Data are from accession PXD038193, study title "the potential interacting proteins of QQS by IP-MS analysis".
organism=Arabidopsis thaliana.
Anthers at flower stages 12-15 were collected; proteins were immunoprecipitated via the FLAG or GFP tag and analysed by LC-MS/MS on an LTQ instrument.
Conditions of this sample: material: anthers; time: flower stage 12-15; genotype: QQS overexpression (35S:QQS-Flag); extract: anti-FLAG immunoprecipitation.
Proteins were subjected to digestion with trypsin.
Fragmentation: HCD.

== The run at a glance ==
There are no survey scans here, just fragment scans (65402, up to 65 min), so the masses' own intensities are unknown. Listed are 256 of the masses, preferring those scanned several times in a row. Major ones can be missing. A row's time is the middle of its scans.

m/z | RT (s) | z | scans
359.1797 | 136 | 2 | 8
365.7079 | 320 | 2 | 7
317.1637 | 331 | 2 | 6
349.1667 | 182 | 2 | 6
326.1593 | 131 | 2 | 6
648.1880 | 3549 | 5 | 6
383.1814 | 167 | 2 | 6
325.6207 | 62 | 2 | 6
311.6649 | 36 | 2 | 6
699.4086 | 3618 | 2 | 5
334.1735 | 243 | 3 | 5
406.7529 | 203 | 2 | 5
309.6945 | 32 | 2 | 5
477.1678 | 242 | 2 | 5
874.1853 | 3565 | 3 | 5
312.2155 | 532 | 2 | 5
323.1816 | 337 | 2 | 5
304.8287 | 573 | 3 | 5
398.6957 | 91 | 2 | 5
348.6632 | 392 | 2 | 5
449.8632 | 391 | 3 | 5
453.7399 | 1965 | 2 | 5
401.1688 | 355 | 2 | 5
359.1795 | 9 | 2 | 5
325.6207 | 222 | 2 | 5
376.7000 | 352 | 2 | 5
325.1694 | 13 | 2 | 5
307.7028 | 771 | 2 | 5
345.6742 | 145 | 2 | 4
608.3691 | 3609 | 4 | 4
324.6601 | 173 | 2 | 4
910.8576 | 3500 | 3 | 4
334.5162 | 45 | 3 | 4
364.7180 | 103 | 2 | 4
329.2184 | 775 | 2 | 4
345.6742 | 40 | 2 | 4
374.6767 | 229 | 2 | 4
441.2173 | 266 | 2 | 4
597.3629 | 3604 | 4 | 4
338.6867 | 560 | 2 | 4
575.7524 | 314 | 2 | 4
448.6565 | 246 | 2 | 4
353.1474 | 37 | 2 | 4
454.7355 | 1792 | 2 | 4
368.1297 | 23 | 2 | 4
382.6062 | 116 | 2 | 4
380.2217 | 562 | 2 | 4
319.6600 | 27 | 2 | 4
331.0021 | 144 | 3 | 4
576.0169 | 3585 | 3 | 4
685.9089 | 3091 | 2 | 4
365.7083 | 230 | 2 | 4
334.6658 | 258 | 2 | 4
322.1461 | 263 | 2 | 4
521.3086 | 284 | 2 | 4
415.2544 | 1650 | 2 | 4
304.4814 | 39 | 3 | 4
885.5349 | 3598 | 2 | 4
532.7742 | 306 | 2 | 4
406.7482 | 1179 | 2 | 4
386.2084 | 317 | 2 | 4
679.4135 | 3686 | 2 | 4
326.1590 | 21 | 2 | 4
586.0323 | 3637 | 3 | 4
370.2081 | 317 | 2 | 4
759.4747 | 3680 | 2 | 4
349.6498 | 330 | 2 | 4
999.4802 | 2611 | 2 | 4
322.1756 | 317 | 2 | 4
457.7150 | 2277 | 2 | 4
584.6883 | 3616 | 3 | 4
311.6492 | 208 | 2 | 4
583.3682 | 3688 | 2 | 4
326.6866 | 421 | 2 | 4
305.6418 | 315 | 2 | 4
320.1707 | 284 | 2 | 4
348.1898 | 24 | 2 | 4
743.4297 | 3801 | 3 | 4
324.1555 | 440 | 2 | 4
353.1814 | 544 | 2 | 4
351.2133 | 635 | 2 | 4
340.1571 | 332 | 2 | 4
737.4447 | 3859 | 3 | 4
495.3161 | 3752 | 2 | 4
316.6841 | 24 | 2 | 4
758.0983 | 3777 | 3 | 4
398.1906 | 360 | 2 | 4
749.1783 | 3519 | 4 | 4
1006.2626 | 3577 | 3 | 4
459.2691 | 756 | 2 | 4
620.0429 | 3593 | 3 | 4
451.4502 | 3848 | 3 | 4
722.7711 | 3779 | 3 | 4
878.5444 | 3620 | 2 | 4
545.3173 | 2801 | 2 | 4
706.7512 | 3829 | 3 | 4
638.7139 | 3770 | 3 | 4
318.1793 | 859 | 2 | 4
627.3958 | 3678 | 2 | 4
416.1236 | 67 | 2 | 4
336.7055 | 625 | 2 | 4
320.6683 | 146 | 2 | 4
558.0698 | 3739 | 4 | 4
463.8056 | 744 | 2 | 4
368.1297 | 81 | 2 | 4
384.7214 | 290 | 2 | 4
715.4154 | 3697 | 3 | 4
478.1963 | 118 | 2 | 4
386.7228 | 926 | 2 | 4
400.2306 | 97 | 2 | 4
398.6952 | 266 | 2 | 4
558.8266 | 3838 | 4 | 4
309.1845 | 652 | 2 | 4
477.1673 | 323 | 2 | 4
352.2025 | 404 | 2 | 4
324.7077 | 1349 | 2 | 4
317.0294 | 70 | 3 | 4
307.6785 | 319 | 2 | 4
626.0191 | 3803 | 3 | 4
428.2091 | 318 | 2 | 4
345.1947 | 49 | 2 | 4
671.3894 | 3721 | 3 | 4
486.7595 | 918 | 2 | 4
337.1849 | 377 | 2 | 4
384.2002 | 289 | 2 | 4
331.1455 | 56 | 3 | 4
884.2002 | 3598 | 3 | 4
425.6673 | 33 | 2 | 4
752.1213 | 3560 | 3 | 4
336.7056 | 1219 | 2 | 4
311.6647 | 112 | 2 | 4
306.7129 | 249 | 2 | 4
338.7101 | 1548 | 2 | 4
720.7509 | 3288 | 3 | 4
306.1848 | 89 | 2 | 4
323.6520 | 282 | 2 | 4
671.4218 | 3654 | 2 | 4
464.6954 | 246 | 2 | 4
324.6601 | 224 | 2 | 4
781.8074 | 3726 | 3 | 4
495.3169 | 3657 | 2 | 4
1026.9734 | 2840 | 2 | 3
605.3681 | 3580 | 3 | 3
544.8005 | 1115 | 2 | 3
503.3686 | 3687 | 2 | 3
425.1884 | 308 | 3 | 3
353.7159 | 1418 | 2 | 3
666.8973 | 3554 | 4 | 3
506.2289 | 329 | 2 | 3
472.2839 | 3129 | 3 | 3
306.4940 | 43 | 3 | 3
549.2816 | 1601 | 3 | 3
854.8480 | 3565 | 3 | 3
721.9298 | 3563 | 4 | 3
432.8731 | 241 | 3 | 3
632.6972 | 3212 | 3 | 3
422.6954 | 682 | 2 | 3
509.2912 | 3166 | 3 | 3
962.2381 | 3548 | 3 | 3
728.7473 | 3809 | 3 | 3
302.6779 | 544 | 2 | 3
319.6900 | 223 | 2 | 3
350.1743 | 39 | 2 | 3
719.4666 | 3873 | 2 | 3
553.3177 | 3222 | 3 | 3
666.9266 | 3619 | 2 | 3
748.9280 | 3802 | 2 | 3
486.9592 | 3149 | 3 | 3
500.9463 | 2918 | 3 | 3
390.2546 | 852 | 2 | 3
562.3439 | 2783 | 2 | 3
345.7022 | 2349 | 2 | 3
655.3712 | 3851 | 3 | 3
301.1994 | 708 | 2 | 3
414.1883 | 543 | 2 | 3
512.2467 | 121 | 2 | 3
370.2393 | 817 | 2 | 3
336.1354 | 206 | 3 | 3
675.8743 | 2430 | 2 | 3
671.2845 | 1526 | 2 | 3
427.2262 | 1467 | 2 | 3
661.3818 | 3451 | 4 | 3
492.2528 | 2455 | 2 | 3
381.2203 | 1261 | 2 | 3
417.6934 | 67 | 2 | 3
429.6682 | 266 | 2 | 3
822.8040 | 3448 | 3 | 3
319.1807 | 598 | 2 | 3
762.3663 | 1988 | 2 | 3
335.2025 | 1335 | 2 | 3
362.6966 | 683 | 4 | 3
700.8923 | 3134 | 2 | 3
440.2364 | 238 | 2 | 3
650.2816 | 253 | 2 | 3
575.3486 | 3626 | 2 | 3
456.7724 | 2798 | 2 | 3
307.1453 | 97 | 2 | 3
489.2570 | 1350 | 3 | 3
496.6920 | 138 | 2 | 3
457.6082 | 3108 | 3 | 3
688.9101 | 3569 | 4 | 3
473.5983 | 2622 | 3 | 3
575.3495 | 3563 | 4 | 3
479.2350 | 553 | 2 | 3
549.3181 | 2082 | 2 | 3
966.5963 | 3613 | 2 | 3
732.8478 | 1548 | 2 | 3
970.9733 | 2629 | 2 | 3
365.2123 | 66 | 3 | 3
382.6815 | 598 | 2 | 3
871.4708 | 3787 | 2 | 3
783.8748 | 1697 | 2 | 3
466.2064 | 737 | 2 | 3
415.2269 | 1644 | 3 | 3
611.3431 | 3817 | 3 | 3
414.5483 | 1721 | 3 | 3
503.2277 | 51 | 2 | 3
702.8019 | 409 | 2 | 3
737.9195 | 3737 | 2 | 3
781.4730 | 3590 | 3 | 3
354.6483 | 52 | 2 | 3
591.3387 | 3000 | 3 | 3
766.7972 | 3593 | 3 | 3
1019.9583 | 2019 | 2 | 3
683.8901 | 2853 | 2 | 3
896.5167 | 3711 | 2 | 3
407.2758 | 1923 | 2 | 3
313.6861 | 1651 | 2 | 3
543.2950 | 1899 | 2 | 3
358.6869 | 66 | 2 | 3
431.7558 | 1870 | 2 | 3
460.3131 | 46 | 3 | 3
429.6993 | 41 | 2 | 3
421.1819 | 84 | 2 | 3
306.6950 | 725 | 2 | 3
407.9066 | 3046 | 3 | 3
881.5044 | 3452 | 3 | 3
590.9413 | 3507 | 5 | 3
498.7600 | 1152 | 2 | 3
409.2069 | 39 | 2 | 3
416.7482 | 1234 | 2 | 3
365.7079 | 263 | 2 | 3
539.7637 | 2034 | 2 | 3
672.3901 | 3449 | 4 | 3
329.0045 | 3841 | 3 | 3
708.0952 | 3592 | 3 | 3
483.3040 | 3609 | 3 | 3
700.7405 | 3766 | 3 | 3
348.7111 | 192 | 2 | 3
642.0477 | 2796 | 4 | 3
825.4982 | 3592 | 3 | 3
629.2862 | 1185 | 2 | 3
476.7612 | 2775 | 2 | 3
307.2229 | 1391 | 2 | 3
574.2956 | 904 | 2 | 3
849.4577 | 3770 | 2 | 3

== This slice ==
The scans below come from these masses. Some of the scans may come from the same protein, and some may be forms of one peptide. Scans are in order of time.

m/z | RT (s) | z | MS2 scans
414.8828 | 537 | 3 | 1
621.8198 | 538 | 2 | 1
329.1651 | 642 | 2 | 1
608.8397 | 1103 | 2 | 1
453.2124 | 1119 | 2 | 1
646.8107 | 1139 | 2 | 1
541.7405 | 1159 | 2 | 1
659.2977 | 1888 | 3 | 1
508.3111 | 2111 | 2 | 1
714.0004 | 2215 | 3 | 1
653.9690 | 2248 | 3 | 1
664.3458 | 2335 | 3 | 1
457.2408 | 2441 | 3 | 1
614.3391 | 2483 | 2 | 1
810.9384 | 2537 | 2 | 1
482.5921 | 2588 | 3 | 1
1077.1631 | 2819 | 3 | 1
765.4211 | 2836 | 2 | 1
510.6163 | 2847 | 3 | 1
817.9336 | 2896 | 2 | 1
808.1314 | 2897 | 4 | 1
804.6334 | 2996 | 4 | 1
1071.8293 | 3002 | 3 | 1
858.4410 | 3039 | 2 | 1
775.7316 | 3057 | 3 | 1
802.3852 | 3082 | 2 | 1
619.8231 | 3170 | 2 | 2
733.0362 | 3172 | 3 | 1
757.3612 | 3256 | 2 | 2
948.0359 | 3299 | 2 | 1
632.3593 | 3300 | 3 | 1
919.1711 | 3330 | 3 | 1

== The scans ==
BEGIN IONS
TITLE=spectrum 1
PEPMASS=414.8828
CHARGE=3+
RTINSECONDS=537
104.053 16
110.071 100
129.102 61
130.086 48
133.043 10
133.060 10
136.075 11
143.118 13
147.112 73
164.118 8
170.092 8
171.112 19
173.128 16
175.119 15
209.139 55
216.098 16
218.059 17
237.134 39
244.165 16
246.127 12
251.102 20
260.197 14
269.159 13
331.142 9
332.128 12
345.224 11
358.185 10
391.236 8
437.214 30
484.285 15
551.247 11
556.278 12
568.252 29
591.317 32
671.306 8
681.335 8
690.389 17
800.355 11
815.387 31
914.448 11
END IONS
Interpreted peaks:
y1: 147.112
y4: 484.285
y7: 815.387
y8: 914.448
b2: 171.112
y1-H2O: 129.102
y1-NH3: 130.086
a2: 143.118
internal-GGT: 216.098
Imm-H: 110.071
Match: LGGTVDDTHTVK
How sure: fairly confident, 90%
Could also be: none close
Source protein: T-complex protein 1 subunit delta (CCT4, Q9LV21)
Likely interfering peptide: HVAEMLK [z=2] - b2 237.134, y2 260.197, y3 391.236, b4 437.214, b5 568.252, y5 591.317, b6 681.335

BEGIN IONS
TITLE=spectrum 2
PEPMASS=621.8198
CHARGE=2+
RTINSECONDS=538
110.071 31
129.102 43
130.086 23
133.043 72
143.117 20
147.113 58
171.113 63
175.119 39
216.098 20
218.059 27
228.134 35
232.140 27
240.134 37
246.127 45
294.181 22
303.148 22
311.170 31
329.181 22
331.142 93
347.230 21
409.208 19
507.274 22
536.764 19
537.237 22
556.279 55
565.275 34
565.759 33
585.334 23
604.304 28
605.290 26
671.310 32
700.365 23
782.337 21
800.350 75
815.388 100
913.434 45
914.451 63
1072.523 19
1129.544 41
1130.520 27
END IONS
The same neutral mass as scan 1, at another charge and at about the same time. Shared peaks include scan 1's b2, y1, y7 and y8.
Interpreted peaks:
y1: 147.113
y3: 347.230
y5: 585.334
y6: 700.365
y7: 815.388
y8: 914.451
y10: 1072.523
y10++: 536.764
y11: 1129.544
y11++: 565.275
b2: 171.113
b3: 228.134
b4: 329.181
y1-H2O: 129.102
y1-NH3: 130.086
y11-H2O++: 556.279
b4-H2O: 311.170
a2: 143.117
internal-GGT: 216.098
Imm-H: 110.071
Match: LGGTVDDTHTVK
How sure: confident, 99%
Could also be: none close
Source protein: T-complex protein 1 subunit delta (CCT4, Q9LV21)
Likely interfering peptide: LGC(+57.02)IEDTGNHK [z=2] - b3 331.142, y6 671.310, y7 800.350, y8 913.434

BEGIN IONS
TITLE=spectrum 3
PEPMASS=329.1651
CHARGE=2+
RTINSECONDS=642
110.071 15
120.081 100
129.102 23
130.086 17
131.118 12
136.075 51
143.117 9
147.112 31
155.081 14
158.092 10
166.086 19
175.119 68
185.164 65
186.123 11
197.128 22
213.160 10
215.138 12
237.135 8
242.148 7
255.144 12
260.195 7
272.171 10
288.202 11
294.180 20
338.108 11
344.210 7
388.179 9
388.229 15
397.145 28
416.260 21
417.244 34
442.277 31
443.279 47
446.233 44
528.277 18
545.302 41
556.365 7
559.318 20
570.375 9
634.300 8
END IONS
Interpreted peaks: none made
Match: no peptide assigned

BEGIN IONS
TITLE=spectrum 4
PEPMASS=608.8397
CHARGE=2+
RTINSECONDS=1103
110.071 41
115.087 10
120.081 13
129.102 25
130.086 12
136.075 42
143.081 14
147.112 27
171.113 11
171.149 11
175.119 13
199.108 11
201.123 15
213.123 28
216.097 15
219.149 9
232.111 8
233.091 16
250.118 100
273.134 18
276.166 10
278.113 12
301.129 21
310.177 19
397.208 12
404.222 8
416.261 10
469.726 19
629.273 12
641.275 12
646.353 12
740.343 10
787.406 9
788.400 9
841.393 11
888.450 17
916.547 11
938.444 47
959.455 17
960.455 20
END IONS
Interpreted peaks:
y1: 147.112
y9: 916.547
b2: 301.129
y1-H2O: 129.102
y1-NH3: 130.086
b7-NH3: 740.343
a2: 273.134
internal-SAG: 216.097
Imm-H: 110.071
Imm-Y: 136.075
Match: HYLQSAGVTIK
How sure: tentative, 60%
Could also be: none close
Source protein: hypothetical protein (AT9943_LOCUS17149, A0A7G2F241), if the peptide is right

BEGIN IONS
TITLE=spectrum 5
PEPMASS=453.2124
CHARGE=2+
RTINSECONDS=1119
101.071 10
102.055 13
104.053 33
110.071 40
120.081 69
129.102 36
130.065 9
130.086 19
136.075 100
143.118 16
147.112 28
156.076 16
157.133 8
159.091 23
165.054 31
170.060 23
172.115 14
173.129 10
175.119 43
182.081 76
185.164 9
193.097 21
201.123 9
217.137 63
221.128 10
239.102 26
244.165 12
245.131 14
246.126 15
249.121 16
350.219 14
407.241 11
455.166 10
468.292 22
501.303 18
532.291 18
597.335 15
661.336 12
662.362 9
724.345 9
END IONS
Interpreted peaks:
y1: 182.081
y2: 239.102
b3: 350.219
b4: 407.241
b7: 724.345
a2: 185.164
Imm-E: 102.055
Imm-M: 104.053
Imm-H: 110.071
Imm-Y: 136.075
Match: VLHGMEGY
How sure: fairly confident, 95%
Could also be: none close
Source protein: T-complex protein 1 subunit delta (CCT4, Q9LV21)

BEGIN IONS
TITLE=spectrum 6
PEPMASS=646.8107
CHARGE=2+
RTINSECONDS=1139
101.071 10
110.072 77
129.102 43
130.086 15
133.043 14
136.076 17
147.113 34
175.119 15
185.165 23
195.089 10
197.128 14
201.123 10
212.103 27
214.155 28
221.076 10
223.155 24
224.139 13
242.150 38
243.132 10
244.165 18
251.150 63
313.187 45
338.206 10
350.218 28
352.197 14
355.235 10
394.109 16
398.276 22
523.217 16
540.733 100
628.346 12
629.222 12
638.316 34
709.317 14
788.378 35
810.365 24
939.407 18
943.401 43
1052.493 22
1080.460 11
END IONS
Interpreted peaks:
y1: 147.113
y8: 943.401
y9: 1080.460
y9++: 540.733
b3: 350.218
y1-H2O: 129.102
y1-NH3: 130.086
a2: 185.165
Imm-H: 110.072
Imm-C(cam): 133.043
Imm-Y: 136.076
Match: VLHGMEGYC(+57.02)VK
How sure: fairly confident, 90%
Could also be: none close
Source protein: T-complex protein 1 subunit delta (CCT4, Q9LV21)

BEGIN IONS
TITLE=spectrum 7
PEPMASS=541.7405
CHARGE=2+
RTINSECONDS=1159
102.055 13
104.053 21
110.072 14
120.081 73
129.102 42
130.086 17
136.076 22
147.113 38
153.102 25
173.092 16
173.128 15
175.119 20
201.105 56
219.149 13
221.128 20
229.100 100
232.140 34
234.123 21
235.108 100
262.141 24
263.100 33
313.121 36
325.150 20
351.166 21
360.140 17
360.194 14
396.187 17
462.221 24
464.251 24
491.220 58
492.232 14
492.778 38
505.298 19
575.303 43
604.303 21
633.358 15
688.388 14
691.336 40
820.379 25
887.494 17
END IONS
Interpreted peaks:
y1: 175.119
y2: 232.140
y5: 491.220
y6: 604.303
y7: 691.336
y8: 820.379
b2: 263.100
a2: 235.108
Imm-E: 102.055
Imm-F: 120.081
Match: DFESLGSDGR
How sure: confident, 99%
Could also be: none close
Source protein: RNA-binding protein Y14 (Y14, F4I9J7)

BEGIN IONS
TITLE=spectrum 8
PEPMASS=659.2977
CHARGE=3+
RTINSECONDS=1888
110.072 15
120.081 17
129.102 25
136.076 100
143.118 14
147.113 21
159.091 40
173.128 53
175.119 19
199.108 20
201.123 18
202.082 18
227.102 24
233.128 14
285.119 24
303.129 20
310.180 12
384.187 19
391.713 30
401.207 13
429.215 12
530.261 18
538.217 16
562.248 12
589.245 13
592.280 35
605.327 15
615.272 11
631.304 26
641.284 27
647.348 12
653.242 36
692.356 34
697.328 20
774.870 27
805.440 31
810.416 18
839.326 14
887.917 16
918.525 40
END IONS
Interpreted peaks:
y1: 147.113
y4: 538.217
y5: 653.242
y6: 839.326
b6: 697.328
b7: 810.416
y1-H2O: 129.102
y5-CH4SO: 589.245
a2: 233.128
internal-PIEHGI: 647.348
Imm-H: 110.072
Imm-Y: 136.076
Imm-W: 159.091
Match: YPIEHGIVNNWDDM(+15.99)EK
How sure: fairly confident, 90%
Could also be: none close
Source protein: Actin-1 (ACT1, P0CJ46) (or a close relative)

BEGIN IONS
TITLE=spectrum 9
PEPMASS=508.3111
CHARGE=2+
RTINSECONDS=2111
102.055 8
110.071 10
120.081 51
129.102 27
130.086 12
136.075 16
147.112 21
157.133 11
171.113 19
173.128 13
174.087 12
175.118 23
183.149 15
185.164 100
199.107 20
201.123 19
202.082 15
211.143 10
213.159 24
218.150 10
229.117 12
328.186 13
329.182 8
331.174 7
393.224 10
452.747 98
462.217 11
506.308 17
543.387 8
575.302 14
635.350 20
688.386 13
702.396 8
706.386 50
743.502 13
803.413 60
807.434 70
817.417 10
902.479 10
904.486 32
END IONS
Interpreted peaks:
y1: 147.112
y5: 543.387
y7: 743.502
b2: 202.082
y1-H2O: 129.102
y1-NH3: 130.086
a2: 174.087
Match: NSATVLAVLK
How sure: fairly confident, 90%
Could also be: none close
Source protein: hypothetical protein (AT9943_LOCUS17149, A0A7G2F241)
Likely interfering peptide: LVDLLDEAK [z=2] - b2 213.159, y2 218.150, b3 328.186, y4 462.217, y5 575.302, y6 688.386, y7 803.413, y8 902.479

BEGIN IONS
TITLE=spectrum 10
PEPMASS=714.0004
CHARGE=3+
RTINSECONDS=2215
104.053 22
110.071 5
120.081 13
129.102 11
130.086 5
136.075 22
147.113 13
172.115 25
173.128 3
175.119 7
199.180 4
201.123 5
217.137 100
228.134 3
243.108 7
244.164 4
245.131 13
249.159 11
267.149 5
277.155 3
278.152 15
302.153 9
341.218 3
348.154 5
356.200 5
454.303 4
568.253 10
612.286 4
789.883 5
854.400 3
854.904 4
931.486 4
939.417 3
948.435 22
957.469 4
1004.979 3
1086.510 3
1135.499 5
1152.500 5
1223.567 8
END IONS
Interpreted peaks:
y1: 147.113
y2: 278.152
y8: 957.469
y9: 1086.510
y10: 1223.567
y10++: 612.286
y14++: 789.883
y15++: 854.400
y17++: 948.435
y18++: 1004.979
b2: 245.131
b3: 302.153
y1-H2O: 129.102
y1-NH3: 130.086
a2: 217.137
internal-SI-CO: 173.128
internal-SI: 201.123
internal-NAG: 243.108
Imm-M: 104.053
Imm-H: 110.071
Imm-Y: 136.075
y15++ iso1: 854.904
Match: MIGMENAGIHETTYNSIMK
How sure: confident, 99%
Could also be: none close
Source protein: Actin-1 (ACT1, P0CJ46)

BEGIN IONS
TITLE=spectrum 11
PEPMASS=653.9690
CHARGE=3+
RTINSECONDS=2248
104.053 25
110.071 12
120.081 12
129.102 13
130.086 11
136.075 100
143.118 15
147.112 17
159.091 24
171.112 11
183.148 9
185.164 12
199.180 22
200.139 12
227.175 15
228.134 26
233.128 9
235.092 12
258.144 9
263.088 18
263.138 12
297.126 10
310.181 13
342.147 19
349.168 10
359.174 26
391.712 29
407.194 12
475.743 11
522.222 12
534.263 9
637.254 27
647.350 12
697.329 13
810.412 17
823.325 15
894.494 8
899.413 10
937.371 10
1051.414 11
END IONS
Relative to scan 8, the neutral mass is about 15.99 Da lighter. The peaks in common include scan 8's b6, b7 and y1. Moved by the same mass: scan 8's y4 to 522.222, y5 to 637.254, y6 to 823.325.
Interpreted peaks:
y1: 147.112
y3: 407.194
y4: 522.222
y5: 637.254
y6: 823.325
y7: 937.371
y8: 1051.414
b6: 697.329
b6++: 349.168
b7: 810.412
y1-H2O: 129.102
y1-NH3: 130.086
y2-H2O: 258.144
a2: 233.128
internal-GI-CO: 143.118
internal-GI: 171.112
internal-PIEHG: 534.263
internal-PIEHGI: 647.350
Imm-M: 104.053
Imm-H: 110.071
Imm-Y: 136.075
Imm-W: 159.091
Match: YPIEHGIVNNWDDMEK
How sure: confident, 99%
Could also be: none close
Source protein: Actin-1 (ACT1, P0CJ46) (or a close relative)

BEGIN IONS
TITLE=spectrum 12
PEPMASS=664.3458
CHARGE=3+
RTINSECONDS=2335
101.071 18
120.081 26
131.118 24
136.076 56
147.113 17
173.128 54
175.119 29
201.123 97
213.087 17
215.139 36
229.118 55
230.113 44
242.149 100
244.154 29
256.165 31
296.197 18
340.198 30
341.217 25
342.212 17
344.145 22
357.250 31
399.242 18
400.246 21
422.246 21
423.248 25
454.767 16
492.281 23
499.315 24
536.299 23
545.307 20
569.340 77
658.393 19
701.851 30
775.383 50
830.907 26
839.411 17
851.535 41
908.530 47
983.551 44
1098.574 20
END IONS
Interpreted peaks:
y1: 175.119
y5: 569.340
y8: 908.530
y8++: 454.767
y9++: 536.299
y12++: 701.851
y13++: 775.383
y14++: 839.411
b2: 201.123
y14-NH3++: 830.907
b3-H2O: 296.197
a2: 173.128
internal-LQ: 242.149
internal-PNK: 340.198
Imm-Q: 101.071
Imm-F: 120.081
Imm-Y: 136.076
Match: LSLQFSEDYPNKPPTVR
How sure: confident, 99%
Could also be: none close
Source protein: Ubiquitin-conjugating enzyme E2 2 (UBC2, P42745) (or a close relative)

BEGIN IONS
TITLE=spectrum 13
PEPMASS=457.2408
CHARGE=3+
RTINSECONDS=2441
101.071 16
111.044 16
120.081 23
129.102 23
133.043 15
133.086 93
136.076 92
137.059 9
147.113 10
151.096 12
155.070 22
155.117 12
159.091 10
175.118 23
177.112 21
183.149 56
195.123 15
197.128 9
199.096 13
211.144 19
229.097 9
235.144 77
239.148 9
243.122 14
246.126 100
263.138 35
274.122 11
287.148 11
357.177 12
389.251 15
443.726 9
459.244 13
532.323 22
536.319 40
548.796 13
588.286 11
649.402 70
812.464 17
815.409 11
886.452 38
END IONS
Interpreted peaks:
y1: 175.118
y3: 459.244
y4: 588.286
y6: 815.409
y7: 886.452
y7++: 443.726
y9++: 548.796
b2: 274.122
a1: 133.043
a2: 246.126
internal-NIE: 357.177
Imm-F: 120.081
Match: C(+57.02)LPIANIEHFR
How sure: confident, 99%
Could also be: none close
Source protein: T-complex protein 1 subunit delta (CCT4, Q9LV21)

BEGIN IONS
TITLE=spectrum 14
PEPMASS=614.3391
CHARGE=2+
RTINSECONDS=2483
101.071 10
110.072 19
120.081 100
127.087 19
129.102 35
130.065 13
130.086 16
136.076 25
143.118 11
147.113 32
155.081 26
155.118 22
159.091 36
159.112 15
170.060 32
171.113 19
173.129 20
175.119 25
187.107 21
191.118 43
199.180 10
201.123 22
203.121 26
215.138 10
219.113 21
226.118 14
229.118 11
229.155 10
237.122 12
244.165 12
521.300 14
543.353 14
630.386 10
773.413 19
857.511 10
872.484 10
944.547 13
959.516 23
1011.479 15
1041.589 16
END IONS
Interpreted peaks:
y1: 147.113
y5: 543.353
y6: 630.386
y8: 857.511
y9: 944.547
y10: 1041.589
y10++: 521.300
y1-H2O: 129.102
y1-NH3: 130.086
Imm-W: 159.091
Match: WPSNLSPVSLK
How sure: confident, 99%
Could also be: none close
Source protein: Gb|AAD20392.1 (Q9FGE0)

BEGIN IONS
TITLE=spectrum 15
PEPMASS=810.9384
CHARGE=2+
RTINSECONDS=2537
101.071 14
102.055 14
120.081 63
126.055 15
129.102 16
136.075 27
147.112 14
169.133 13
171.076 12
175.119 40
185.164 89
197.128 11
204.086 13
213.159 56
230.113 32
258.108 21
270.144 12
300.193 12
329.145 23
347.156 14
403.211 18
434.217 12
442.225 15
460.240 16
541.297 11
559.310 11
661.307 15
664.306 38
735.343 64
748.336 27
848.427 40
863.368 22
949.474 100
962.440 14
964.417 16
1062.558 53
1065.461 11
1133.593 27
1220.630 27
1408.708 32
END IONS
Interpreted peaks:
y1: 175.119
y3: 434.217
y5: 664.306
y6: 735.343
y7: 848.427
y8: 949.474
y9: 1062.558
y10: 1133.593
y11: 1220.630
y13: 1408.708
b2: 213.159
b3: 300.193
b6: 559.310
b6-H2O: 541.297
a2: 185.164
internal-STSA: 347.156
Imm-E: 102.055
Match: LVSTSAITLATEC(+57.02)VR
How sure: confident, 99%
Could also be: none close
Source protein: T-complex protein 1 subunit delta (CCT4, Q9LV21)

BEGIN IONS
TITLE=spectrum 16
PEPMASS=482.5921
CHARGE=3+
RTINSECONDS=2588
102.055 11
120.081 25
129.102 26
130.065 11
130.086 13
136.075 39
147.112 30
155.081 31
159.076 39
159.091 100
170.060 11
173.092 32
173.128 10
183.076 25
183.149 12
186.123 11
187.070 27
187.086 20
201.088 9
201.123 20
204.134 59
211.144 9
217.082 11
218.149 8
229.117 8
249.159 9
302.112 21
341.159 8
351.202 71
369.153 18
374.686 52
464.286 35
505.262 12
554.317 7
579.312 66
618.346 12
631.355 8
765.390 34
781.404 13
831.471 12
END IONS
Interpreted peaks:
y1: 147.112
y2: 218.149
y5: 631.355
y7: 831.471
b2: 187.070
y1-H2O: 129.102
y1-NH3: 130.086
y2-NH3: 201.123
a2: 159.076
Imm-Y: 136.075
Match: DAVTDLSLHYLAK
How sure: fairly confident, 90%
Could also be: none close
Source protein: T-complex protein 1 subunit delta (CCT4, Q9LV21)

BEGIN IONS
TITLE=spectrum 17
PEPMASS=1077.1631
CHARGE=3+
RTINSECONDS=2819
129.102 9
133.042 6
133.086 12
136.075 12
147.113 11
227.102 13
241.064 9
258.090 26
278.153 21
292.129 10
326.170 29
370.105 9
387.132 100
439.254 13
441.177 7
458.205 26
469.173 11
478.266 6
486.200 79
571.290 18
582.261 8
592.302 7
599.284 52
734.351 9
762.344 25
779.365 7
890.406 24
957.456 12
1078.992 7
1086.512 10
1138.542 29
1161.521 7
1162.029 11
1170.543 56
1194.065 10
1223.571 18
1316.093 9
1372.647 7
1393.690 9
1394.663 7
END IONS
Compared with scan 10, this peptide measures about 1089.49 Da heavier. The peaks in common include that scan's y1, y2, y9 and y10.
Interpreted peaks:
y1: 147.113
y2: 278.153
y4: 478.266
y9: 1086.512
y10: 1223.571
y21++: 1170.543
y23++: 1316.093
y24++: 1372.647
b2: 258.090
b3: 387.132
b4: 486.200
b5: 599.284
b6: 762.344
b7: 890.406
y1-H2O: 129.102
y21-CH4SO++: 1138.542
y21-H2O++: 1161.521
y21-NH3++: 1162.029
a1: 133.042
a4: 458.205
a5: 571.290
a6: 734.351
internal-PE: 227.102
internal-YQ: 292.129
internal-PEV: 326.170
internal-PEVL: 439.254
Imm-Y: 136.075
Match: C(+57.02)PEVLYQPSM(+15.99)IGMENAGIHETTYNSIMK
How sure: tentative, 50%
Could also be: C(+57.02)PEVLYQPSMIGM(+15.99)ENAGIHETTYNSIMK (tentative, 50%)
Source protein: Actin-1 (ACT1, P0CJ46)

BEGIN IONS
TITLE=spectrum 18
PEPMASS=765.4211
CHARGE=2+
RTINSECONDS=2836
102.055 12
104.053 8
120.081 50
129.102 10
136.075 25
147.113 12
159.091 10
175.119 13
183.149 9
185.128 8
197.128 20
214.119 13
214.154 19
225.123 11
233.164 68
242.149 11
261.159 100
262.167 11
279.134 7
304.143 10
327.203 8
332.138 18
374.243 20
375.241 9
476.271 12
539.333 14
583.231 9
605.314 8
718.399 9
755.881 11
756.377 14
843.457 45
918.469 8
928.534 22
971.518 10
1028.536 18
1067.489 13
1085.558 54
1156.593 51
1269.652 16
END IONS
Interpreted peaks:
y1: 175.119
y7: 843.457
y9: 971.518
y10: 1028.536
y11: 1085.558
y12: 1156.593
b2: 261.159
b3: 374.243
a2: 233.164
internal-IA: 185.128
internal-IAG: 242.149
Imm-E: 102.055
Imm-F: 120.081
Match: FLIAGGGAPEIELSR
How sure: confident, 99%
Could also be: none close
Source protein: T-complex protein 1 subunit delta (CCT4, Q9LV21)

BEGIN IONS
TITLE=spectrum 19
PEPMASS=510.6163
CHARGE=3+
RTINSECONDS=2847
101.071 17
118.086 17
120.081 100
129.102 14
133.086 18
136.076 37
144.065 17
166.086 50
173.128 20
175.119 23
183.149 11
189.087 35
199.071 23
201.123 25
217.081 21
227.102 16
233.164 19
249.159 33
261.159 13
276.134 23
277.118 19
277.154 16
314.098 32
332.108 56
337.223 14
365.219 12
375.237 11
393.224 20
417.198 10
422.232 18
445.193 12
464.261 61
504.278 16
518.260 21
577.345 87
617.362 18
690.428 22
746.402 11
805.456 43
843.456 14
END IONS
Same neutral mass as scan 18, in a different charge state and at about the same time. Recurring here: scan 18's b2, y1 and y7.
Interpreted peaks:
y1: 175.119
y3: 375.237
y4: 504.278
y5: 617.362
y6: 746.402
y7: 843.456
y7++: 422.232
b2: 261.159
a2: 233.164
Imm-F: 120.081
Match: FLIAGGGAPEIELSR
How sure: confident, 99%
Could also be: none close
Source protein: T-complex protein 1 subunit delta (CCT4, Q9LV21)

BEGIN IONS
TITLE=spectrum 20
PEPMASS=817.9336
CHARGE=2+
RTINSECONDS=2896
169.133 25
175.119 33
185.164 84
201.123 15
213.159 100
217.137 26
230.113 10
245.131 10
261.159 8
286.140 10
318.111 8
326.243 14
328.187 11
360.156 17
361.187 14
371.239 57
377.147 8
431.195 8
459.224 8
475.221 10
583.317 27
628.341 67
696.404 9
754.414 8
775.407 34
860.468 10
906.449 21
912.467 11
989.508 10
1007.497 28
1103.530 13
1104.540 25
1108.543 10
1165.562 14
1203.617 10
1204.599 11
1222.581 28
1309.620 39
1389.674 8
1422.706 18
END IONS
Interpreted peaks:
y1: 175.119
y3: 361.187
y6: 628.341
y7: 775.407
y8: 906.449
y9: 1007.497
y10: 1108.543
y11: 1165.562
y12: 1222.581
y13: 1309.620
y14: 1422.706
b2: 213.159
b3: 326.243
b10-H2O: 989.508
a2: 185.164
internal-LS: 201.123
Match: IVLSGGTTMFPGIADR
How sure: confident, 99%
Could also be: none close
Source protein: Actin-1 (ACT1, P0CJ46) (or a close relative)

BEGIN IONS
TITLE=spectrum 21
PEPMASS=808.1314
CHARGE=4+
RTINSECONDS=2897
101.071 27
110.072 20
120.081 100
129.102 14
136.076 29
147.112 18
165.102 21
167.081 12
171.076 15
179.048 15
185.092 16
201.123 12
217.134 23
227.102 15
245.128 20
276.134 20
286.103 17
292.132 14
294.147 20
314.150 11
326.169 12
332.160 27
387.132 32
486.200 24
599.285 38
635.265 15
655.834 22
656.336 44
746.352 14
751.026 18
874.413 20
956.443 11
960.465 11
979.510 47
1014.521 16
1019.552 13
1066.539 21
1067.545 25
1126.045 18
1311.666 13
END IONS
Interpreted peaks:
y1: 147.112
y2: 294.147
b3: 387.132
b4: 486.200
b5: 599.285
y1-H2O: 129.102
y2-H2O: 276.134
internal-PEV: 326.169
Imm-Q: 101.071
Imm-H: 110.072
Imm-Y: 136.076
Match: C(+57.02)PEVLYQPSMIGMENAGIHETTYNSIM(+15.99)K
How sure: tentative, 55%
Could also be: none close
Source protein: Actin-1 (ACT1, P0CJ46), if the peptide is right

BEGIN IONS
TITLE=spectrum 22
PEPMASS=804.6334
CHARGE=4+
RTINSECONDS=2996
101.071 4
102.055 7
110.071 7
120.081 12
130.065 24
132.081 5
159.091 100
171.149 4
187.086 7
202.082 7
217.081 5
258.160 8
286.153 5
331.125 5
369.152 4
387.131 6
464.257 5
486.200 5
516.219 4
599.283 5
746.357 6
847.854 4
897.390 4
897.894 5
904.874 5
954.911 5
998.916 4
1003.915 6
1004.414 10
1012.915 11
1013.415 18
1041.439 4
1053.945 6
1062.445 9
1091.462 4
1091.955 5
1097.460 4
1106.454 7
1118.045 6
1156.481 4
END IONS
Interpreted peaks: none made
Match: unknown

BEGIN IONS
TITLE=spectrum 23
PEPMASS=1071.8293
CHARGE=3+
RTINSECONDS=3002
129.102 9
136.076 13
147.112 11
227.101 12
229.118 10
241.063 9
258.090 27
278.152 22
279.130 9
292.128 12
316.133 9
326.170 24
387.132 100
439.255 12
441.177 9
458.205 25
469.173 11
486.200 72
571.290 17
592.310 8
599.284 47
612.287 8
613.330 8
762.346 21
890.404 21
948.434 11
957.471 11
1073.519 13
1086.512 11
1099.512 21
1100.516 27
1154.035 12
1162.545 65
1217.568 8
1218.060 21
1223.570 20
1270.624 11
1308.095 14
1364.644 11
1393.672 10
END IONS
Relative to scan 10, this peptide measures about 1073.49 Da heavier. The peaks in common include that scan's y1, y2, y8, y9, y10, y10++ and y17++.
Interpreted peaks:
y1: 147.112
y2: 278.152
y5: 592.310
y8: 957.471
y9: 1086.512
y10: 1223.570
y10++: 612.287
y12: 1393.672
y17++: 948.434
y21++: 1162.545
y23++: 1308.095
y24++: 1364.644
b2: 258.090
b3: 387.132
b4: 486.200
b5: 599.284
b6: 762.346
b7: 890.404
y1-H2O: 129.102
y22-H2O++: 1217.568
y22-NH3++: 1218.060
a4: 458.205
a5: 571.290
internal-PE: 227.101
internal-EV: 229.118
internal-YQ: 292.128
internal-PSM: 316.133
internal-PEV: 326.170
internal-PEVL: 439.255
Imm-Y: 136.076
Match: C(+57.02)PEVLYQPSMIGMENAGIHETTYNSIMK
How sure: confident, 99%
Could also be: none close
Source protein: Actin-1 (ACT1, P0CJ46)

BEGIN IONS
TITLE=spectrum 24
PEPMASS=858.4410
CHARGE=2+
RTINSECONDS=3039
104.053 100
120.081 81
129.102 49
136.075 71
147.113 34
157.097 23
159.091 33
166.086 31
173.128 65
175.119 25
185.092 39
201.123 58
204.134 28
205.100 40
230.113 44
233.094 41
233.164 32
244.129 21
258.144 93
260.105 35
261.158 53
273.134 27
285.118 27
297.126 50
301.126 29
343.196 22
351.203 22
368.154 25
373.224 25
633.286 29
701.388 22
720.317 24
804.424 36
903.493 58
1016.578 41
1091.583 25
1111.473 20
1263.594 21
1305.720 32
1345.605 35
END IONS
Interpreted peaks:
y1: 166.086
y2: 297.126
b2: 244.129
b7: 804.424
b8: 903.493
b9: 1016.578
internal-LSG: 258.144
Imm-M: 104.053
Imm-F: 120.081
Imm-Y: 136.075
Match: KDLYGNIVLSGGTTMF
How sure: fairly confident, 90%
Could also be: none close
Source protein: Actin-1 (ACT1, P0CJ46) (or a close relative)

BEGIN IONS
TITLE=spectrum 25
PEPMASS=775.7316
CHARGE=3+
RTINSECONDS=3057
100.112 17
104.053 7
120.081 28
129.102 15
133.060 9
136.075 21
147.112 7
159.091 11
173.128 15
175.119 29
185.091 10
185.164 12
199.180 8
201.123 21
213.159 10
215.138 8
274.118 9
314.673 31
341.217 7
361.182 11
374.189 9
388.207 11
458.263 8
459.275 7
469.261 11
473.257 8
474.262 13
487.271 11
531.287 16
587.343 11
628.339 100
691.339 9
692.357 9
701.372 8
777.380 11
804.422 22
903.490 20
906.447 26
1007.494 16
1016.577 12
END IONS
Relative to scan 24, this peptide measures about 609.31 Da heavier. The peaks in common include scan 24's b7, b8 and b9. Shifted by that mass: that scan's y2 to 906.447 (y8 here).
Interpreted peaks:
y1: 175.119
y3: 361.182
y4: 474.262
y5: 531.287
y6: 628.339
y6++: 314.673
y7++: 388.207
y8: 906.447
y9: 1007.494
b6: 691.339
b7: 804.422
b8: 903.490
b9: 1016.577
b14-H2O++: 701.372
internal-LS-CO: 173.128
internal-IV-CO: 185.164
internal-LS: 201.123
internal-IV: 213.159
Imm-M: 104.053
Imm-F: 120.081
Imm-Y: 136.075
Match: KDLYGNIVLSGGTTMFPGIADR
How sure: confident, 99%
Could also be: none close
Source protein: Actin-1 (ACT1, P0CJ46) (or a close relative)

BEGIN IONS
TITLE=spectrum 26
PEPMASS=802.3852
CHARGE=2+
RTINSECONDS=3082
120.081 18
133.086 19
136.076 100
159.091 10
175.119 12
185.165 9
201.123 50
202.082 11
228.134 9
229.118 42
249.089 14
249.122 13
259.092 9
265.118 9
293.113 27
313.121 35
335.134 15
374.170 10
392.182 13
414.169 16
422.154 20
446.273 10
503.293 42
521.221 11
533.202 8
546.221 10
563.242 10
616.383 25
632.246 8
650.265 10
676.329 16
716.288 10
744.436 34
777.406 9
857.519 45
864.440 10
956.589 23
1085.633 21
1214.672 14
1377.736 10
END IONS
Interpreted peaks:
y2: 313.121
y3: 414.169
y7: 716.288
b2: 229.118
b3: 392.182
b5: 563.242
b6: 676.329
y2-CH4SO: 249.122
y9-CH4SO: 864.440
b3-H2O: 374.170
b5-NH3: 546.221
a2: 201.123
internal-SGG: 202.082
internal-NI: 228.134
internal-TM(+15.99): 249.089
internal-YGN: 335.134
Imm-F: 120.081
Imm-Y: 136.076
Match: DLYGNIVLSGGTTM(+15.99)F
How sure: confident, 99%
Could also be: none close
Source protein: Actin-1 (ACT1, P0CJ46) (or a close relative)

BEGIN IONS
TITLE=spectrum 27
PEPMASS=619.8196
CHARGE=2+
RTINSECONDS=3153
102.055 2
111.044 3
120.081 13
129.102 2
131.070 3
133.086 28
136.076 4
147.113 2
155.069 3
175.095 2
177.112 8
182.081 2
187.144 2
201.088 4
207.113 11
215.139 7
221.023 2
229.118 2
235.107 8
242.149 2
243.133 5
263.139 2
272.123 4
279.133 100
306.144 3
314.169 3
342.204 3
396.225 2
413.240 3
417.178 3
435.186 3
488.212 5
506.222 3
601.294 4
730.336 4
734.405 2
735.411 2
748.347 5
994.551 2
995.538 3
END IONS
Interpreted peaks:
y1: 182.081
y2: 279.133
b2: 235.107
b3: 306.144
b4: 435.186
b5: 506.222
b7: 748.347
b4-H2O: 417.178
b5-H2O: 488.212
b6-H2O: 601.294
b7-H2O: 730.336
a2: 207.113
internal-AE: 201.088
internal-LE-CO: 215.139
internal-EV: 229.118
internal-LE: 243.133
internal-AEA: 272.123
internal-EAL: 314.169
internal-LEV: 342.204
internal-ALEV: 413.240
Imm-E: 102.055
Imm-F: 120.081
Imm-Y: 136.076
Match: SFAEALEVIPY
How sure: confident, 99%
Could also be: none close
Source protein: T-complex protein 1 subunit delta (CCT4, Q9LV21)

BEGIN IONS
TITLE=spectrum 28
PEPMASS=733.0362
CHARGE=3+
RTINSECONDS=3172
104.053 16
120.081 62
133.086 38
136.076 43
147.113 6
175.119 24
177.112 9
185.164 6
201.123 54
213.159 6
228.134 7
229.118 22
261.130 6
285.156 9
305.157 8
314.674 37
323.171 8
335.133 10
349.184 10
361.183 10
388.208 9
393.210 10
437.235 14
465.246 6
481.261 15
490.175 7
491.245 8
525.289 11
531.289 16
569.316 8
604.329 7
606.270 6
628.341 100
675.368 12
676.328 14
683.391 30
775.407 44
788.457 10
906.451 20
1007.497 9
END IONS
Relative to scan 25, the neutral mass is about 128.09 Da lighter. Shared peaks include that scan's y1, y3, y5, y6, y6++, y7++, y8 and y9. Moved by the same mass: that scan's b7 to 676.328 (b6 here).
Interpreted peaks:
y1: 175.119
y3: 361.183
y5: 531.289
y6: 628.341
y6++: 314.674
y7++: 388.208
y8: 906.451
y9: 1007.497
b2: 229.118
b6: 676.328
a2: 201.123
internal-IV-CO: 185.164
internal-IV: 213.159
internal-NI: 228.134
internal-GNI: 285.156
internal-YGN: 335.133
Imm-M: 104.053
Imm-F: 120.081
Imm-Y: 136.076
Match: DLYGNIVLSGGTTMFPGIADR
How sure: confident, 99%
Could also be: none close
Source protein: Actin-1 (ACT1, P0CJ46) (or a close relative)
Likely interfering peptide: QFC(+57.02)AVINPPQAAILAIGSAEK [z=3] - y1 147.113, y5 491.245, y6 604.329, b5 606.270, y7 675.368

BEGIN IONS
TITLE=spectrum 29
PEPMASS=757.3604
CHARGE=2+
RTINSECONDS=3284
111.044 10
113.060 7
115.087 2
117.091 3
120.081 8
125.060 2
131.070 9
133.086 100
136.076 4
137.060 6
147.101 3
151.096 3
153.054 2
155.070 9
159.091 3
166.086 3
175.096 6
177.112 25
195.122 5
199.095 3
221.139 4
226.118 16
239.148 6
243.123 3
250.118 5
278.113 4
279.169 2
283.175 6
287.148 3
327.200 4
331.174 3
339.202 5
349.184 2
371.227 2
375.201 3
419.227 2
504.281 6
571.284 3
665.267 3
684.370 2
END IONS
Interpreted peaks:
y1: 166.086
y2: 279.169
y4: 504.281
b2: 278.113
b5: 665.267
a2: 250.118
Imm-F: 120.081
Imm-Y: 136.076
Imm-W: 159.091
Match: NYSNWPTFPQIF
How sure: leaning, 75%
Could also be: none close
Source protein: Bifunctional monothiol glutaredoxin-S16, chloroplastic (GRXS16, Q8H7F6), if the peptide is right

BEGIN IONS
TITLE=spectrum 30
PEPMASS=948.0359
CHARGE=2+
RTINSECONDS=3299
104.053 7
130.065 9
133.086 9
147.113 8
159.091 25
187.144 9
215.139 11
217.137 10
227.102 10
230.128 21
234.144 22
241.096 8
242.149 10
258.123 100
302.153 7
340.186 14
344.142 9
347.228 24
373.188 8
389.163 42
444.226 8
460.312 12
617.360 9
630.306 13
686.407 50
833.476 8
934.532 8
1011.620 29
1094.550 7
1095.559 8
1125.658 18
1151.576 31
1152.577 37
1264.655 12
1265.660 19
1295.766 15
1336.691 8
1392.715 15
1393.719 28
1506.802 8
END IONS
Interpreted peaks:
y5: 617.360
y9: 1011.620
y10: 1125.658
y12: 1295.766
b2: 215.139
a2: 187.144
Match: TLAENAGLNPIAIVTELR
How sure: fairly confident, 85%
Could also be: none close
Source protein: T-complex protein 1 subunit delta (CCT4, Q9LV21)

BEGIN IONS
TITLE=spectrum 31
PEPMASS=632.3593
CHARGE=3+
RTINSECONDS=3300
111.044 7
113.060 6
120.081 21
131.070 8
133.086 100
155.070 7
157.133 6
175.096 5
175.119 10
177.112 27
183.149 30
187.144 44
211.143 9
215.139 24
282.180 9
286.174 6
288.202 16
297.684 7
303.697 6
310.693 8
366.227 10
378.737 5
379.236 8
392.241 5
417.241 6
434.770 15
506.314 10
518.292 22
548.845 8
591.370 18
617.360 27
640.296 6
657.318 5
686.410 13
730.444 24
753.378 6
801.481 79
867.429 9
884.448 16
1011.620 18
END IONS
Same neutral mass as scan 30, in a different charge state and at about the same time. Recurring here: that scan's b2, y5 and y9.
Interpreted peaks:
y1: 175.119
y2: 288.202
y3: 417.241
y4: 518.292
y5: 617.360
y6: 730.444
y7: 801.481
y9: 1011.620
y9++: 506.314
b2: 215.139
b3: 286.174
b7: 657.318
b9: 884.448
y7-H2O++: 392.241
b7-NH3: 640.296
b8-NH3: 753.378
a2: 187.144
internal-PI-CO: 183.149
internal-PI: 211.143
internal-PIA: 282.180
Match: TLAENAGLNPIAIVTELR
How sure: confident, 99%
Could also be: none close
Source protein: T-complex protein 1 subunit delta (CCT4, Q9LV21)

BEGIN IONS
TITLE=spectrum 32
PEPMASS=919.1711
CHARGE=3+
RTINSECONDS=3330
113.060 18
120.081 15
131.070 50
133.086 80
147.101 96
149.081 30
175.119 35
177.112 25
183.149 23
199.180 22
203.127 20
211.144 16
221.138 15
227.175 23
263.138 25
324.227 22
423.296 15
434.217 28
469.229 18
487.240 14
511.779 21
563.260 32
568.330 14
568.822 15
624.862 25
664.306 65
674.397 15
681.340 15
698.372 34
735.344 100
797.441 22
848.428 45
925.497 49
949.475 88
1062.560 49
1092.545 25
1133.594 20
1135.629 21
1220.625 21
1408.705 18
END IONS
Compared with scan 15, this peptide measures about 1134.63 Da heavier. Shared peaks include that scan's y5, y6, y7, y8, y9, y10, y11 and y13.
Interpreted peaks:
y1: 175.119
y3: 434.217
y4: 563.260
y5: 664.306
y6: 735.344
y7: 848.428
y8: 949.475
y9: 1062.560
y10: 1133.594
y11: 1220.625
y13: 1408.705
b2: 227.175
b6: 698.372
b7: 797.441
b8: 925.497
b10: 1135.629
b6-NH3: 681.340
a2: 199.180
internal-PL-CO: 183.149
internal-PL: 211.144
internal-PLL: 324.227
internal-PLLV: 423.296
Match: ILEENVVQPLLVSTSAITLATEC(+57.02)VR
How sure: confident, 99%
Could also be: none close
Source protein: T-complex protein 1 subunit delta (CCT4, Q9LV21)

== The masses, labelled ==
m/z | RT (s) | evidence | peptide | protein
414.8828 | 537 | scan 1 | LGGTVDDTHTVK | CCT4
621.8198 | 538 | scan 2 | LGGTVDDTHTVK | CCT4
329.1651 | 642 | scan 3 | unlabelled | -
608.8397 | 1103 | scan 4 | HYLQSAGVTIK (uncertain) | hypothetical protein (A0A7G2F241), if the peptide is right
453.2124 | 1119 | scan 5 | VLHGMEGY | CCT4
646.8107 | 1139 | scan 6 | VLHGMEGYC(+57.02)VK | CCT4
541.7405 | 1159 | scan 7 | DFESLGSDGR | Y14
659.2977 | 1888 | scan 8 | YPIEHGIVNNWDDM(+15.99)EK | ACT1 (or a close relative)
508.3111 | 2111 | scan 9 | NSATVLAVLK | hypothetical protein (A0A7G2F241)
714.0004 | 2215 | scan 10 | MIGMENAGIHETTYNSIMK | ACT1
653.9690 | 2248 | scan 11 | YPIEHGIVNNWDDMEK | ACT1 (or a close relative)
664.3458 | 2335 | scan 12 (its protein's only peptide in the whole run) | LSLQFSEDYPNKPPTVR | UBC2 (or a close relative) (rests on one peptide)
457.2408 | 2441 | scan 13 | C(+57.02)LPIANIEHFR | CCT4
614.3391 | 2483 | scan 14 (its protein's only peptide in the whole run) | WPSNLSPVSLK | Gb|AAD20392.1 (Q9FGE0) (rests on one peptide)
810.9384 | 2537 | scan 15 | LVSTSAITLATEC(+57.02)VR | CCT4
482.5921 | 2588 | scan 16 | DAVTDLSLHYLAK | CCT4
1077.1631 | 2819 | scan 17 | C(+57.02)PEVLYQPSM(+15.99)IGMENAGIHETTYNSIMK (site uncertain) | ACT1
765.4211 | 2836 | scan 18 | FLIAGGGAPEIELSR | CCT4
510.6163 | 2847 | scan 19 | FLIAGGGAPEIELSR | CCT4
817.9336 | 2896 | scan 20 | IVLSGGTTMFPGIADR | ACT1 (or a close relative)
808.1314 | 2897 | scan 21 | C(+57.02)PEVLYQPSMIGMENAGIHETTYNSIM(+15.99)K (uncertain) | ACT1, if the peptide is right
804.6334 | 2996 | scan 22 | unlabelled | -
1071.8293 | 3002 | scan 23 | C(+57.02)PEVLYQPSMIGMENAGIHETTYNSIMK | ACT1
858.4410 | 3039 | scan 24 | KDLYGNIVLSGGTTMF | ACT1 (or a close relative)
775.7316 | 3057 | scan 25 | KDLYGNIVLSGGTTMFPGIADR | ACT1 (or a close relative)
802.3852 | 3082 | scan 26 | DLYGNIVLSGGTTM(+15.99)F | ACT1 (or a close relative)
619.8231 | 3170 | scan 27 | SFAEALEVIPY | CCT4
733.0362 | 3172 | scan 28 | DLYGNIVLSGGTTMFPGIADR | ACT1 (or a close relative)
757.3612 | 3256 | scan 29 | NYSNWPTFPQIF (uncertain) | GRXS16, if the peptide is right
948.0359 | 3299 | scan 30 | TLAENAGLNPIAIVTELR | CCT4
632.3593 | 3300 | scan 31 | TLAENAGLNPIAIVTELR | CCT4
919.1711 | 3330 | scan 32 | ILEENVVQPLLVSTSAITLATEC(+57.02)VR | CCT4

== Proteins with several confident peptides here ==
- Scans 1, 2, 5, 6, 13, 15, 16, 18, 19, 27, 30, 31 and 32: 10 peptides of T-complex protein 1 subunit delta (CCT4, Q9LV21). These scans cover residues 210-221, 305-317, 340-350, 417-431, 439-478 and 500-524 of its 536 residues.
- Scans 8, 10, 11, 17, 20, 23, 24, 25, 26 and 28: 8 peptides of Actin-1 (ACT1, P0CJ46). These scans cover residues 71-86, 259-286 and 293-314 of its 377 residues. 6 of the peptides could also come from a close relative. Scan 21 may belong here too.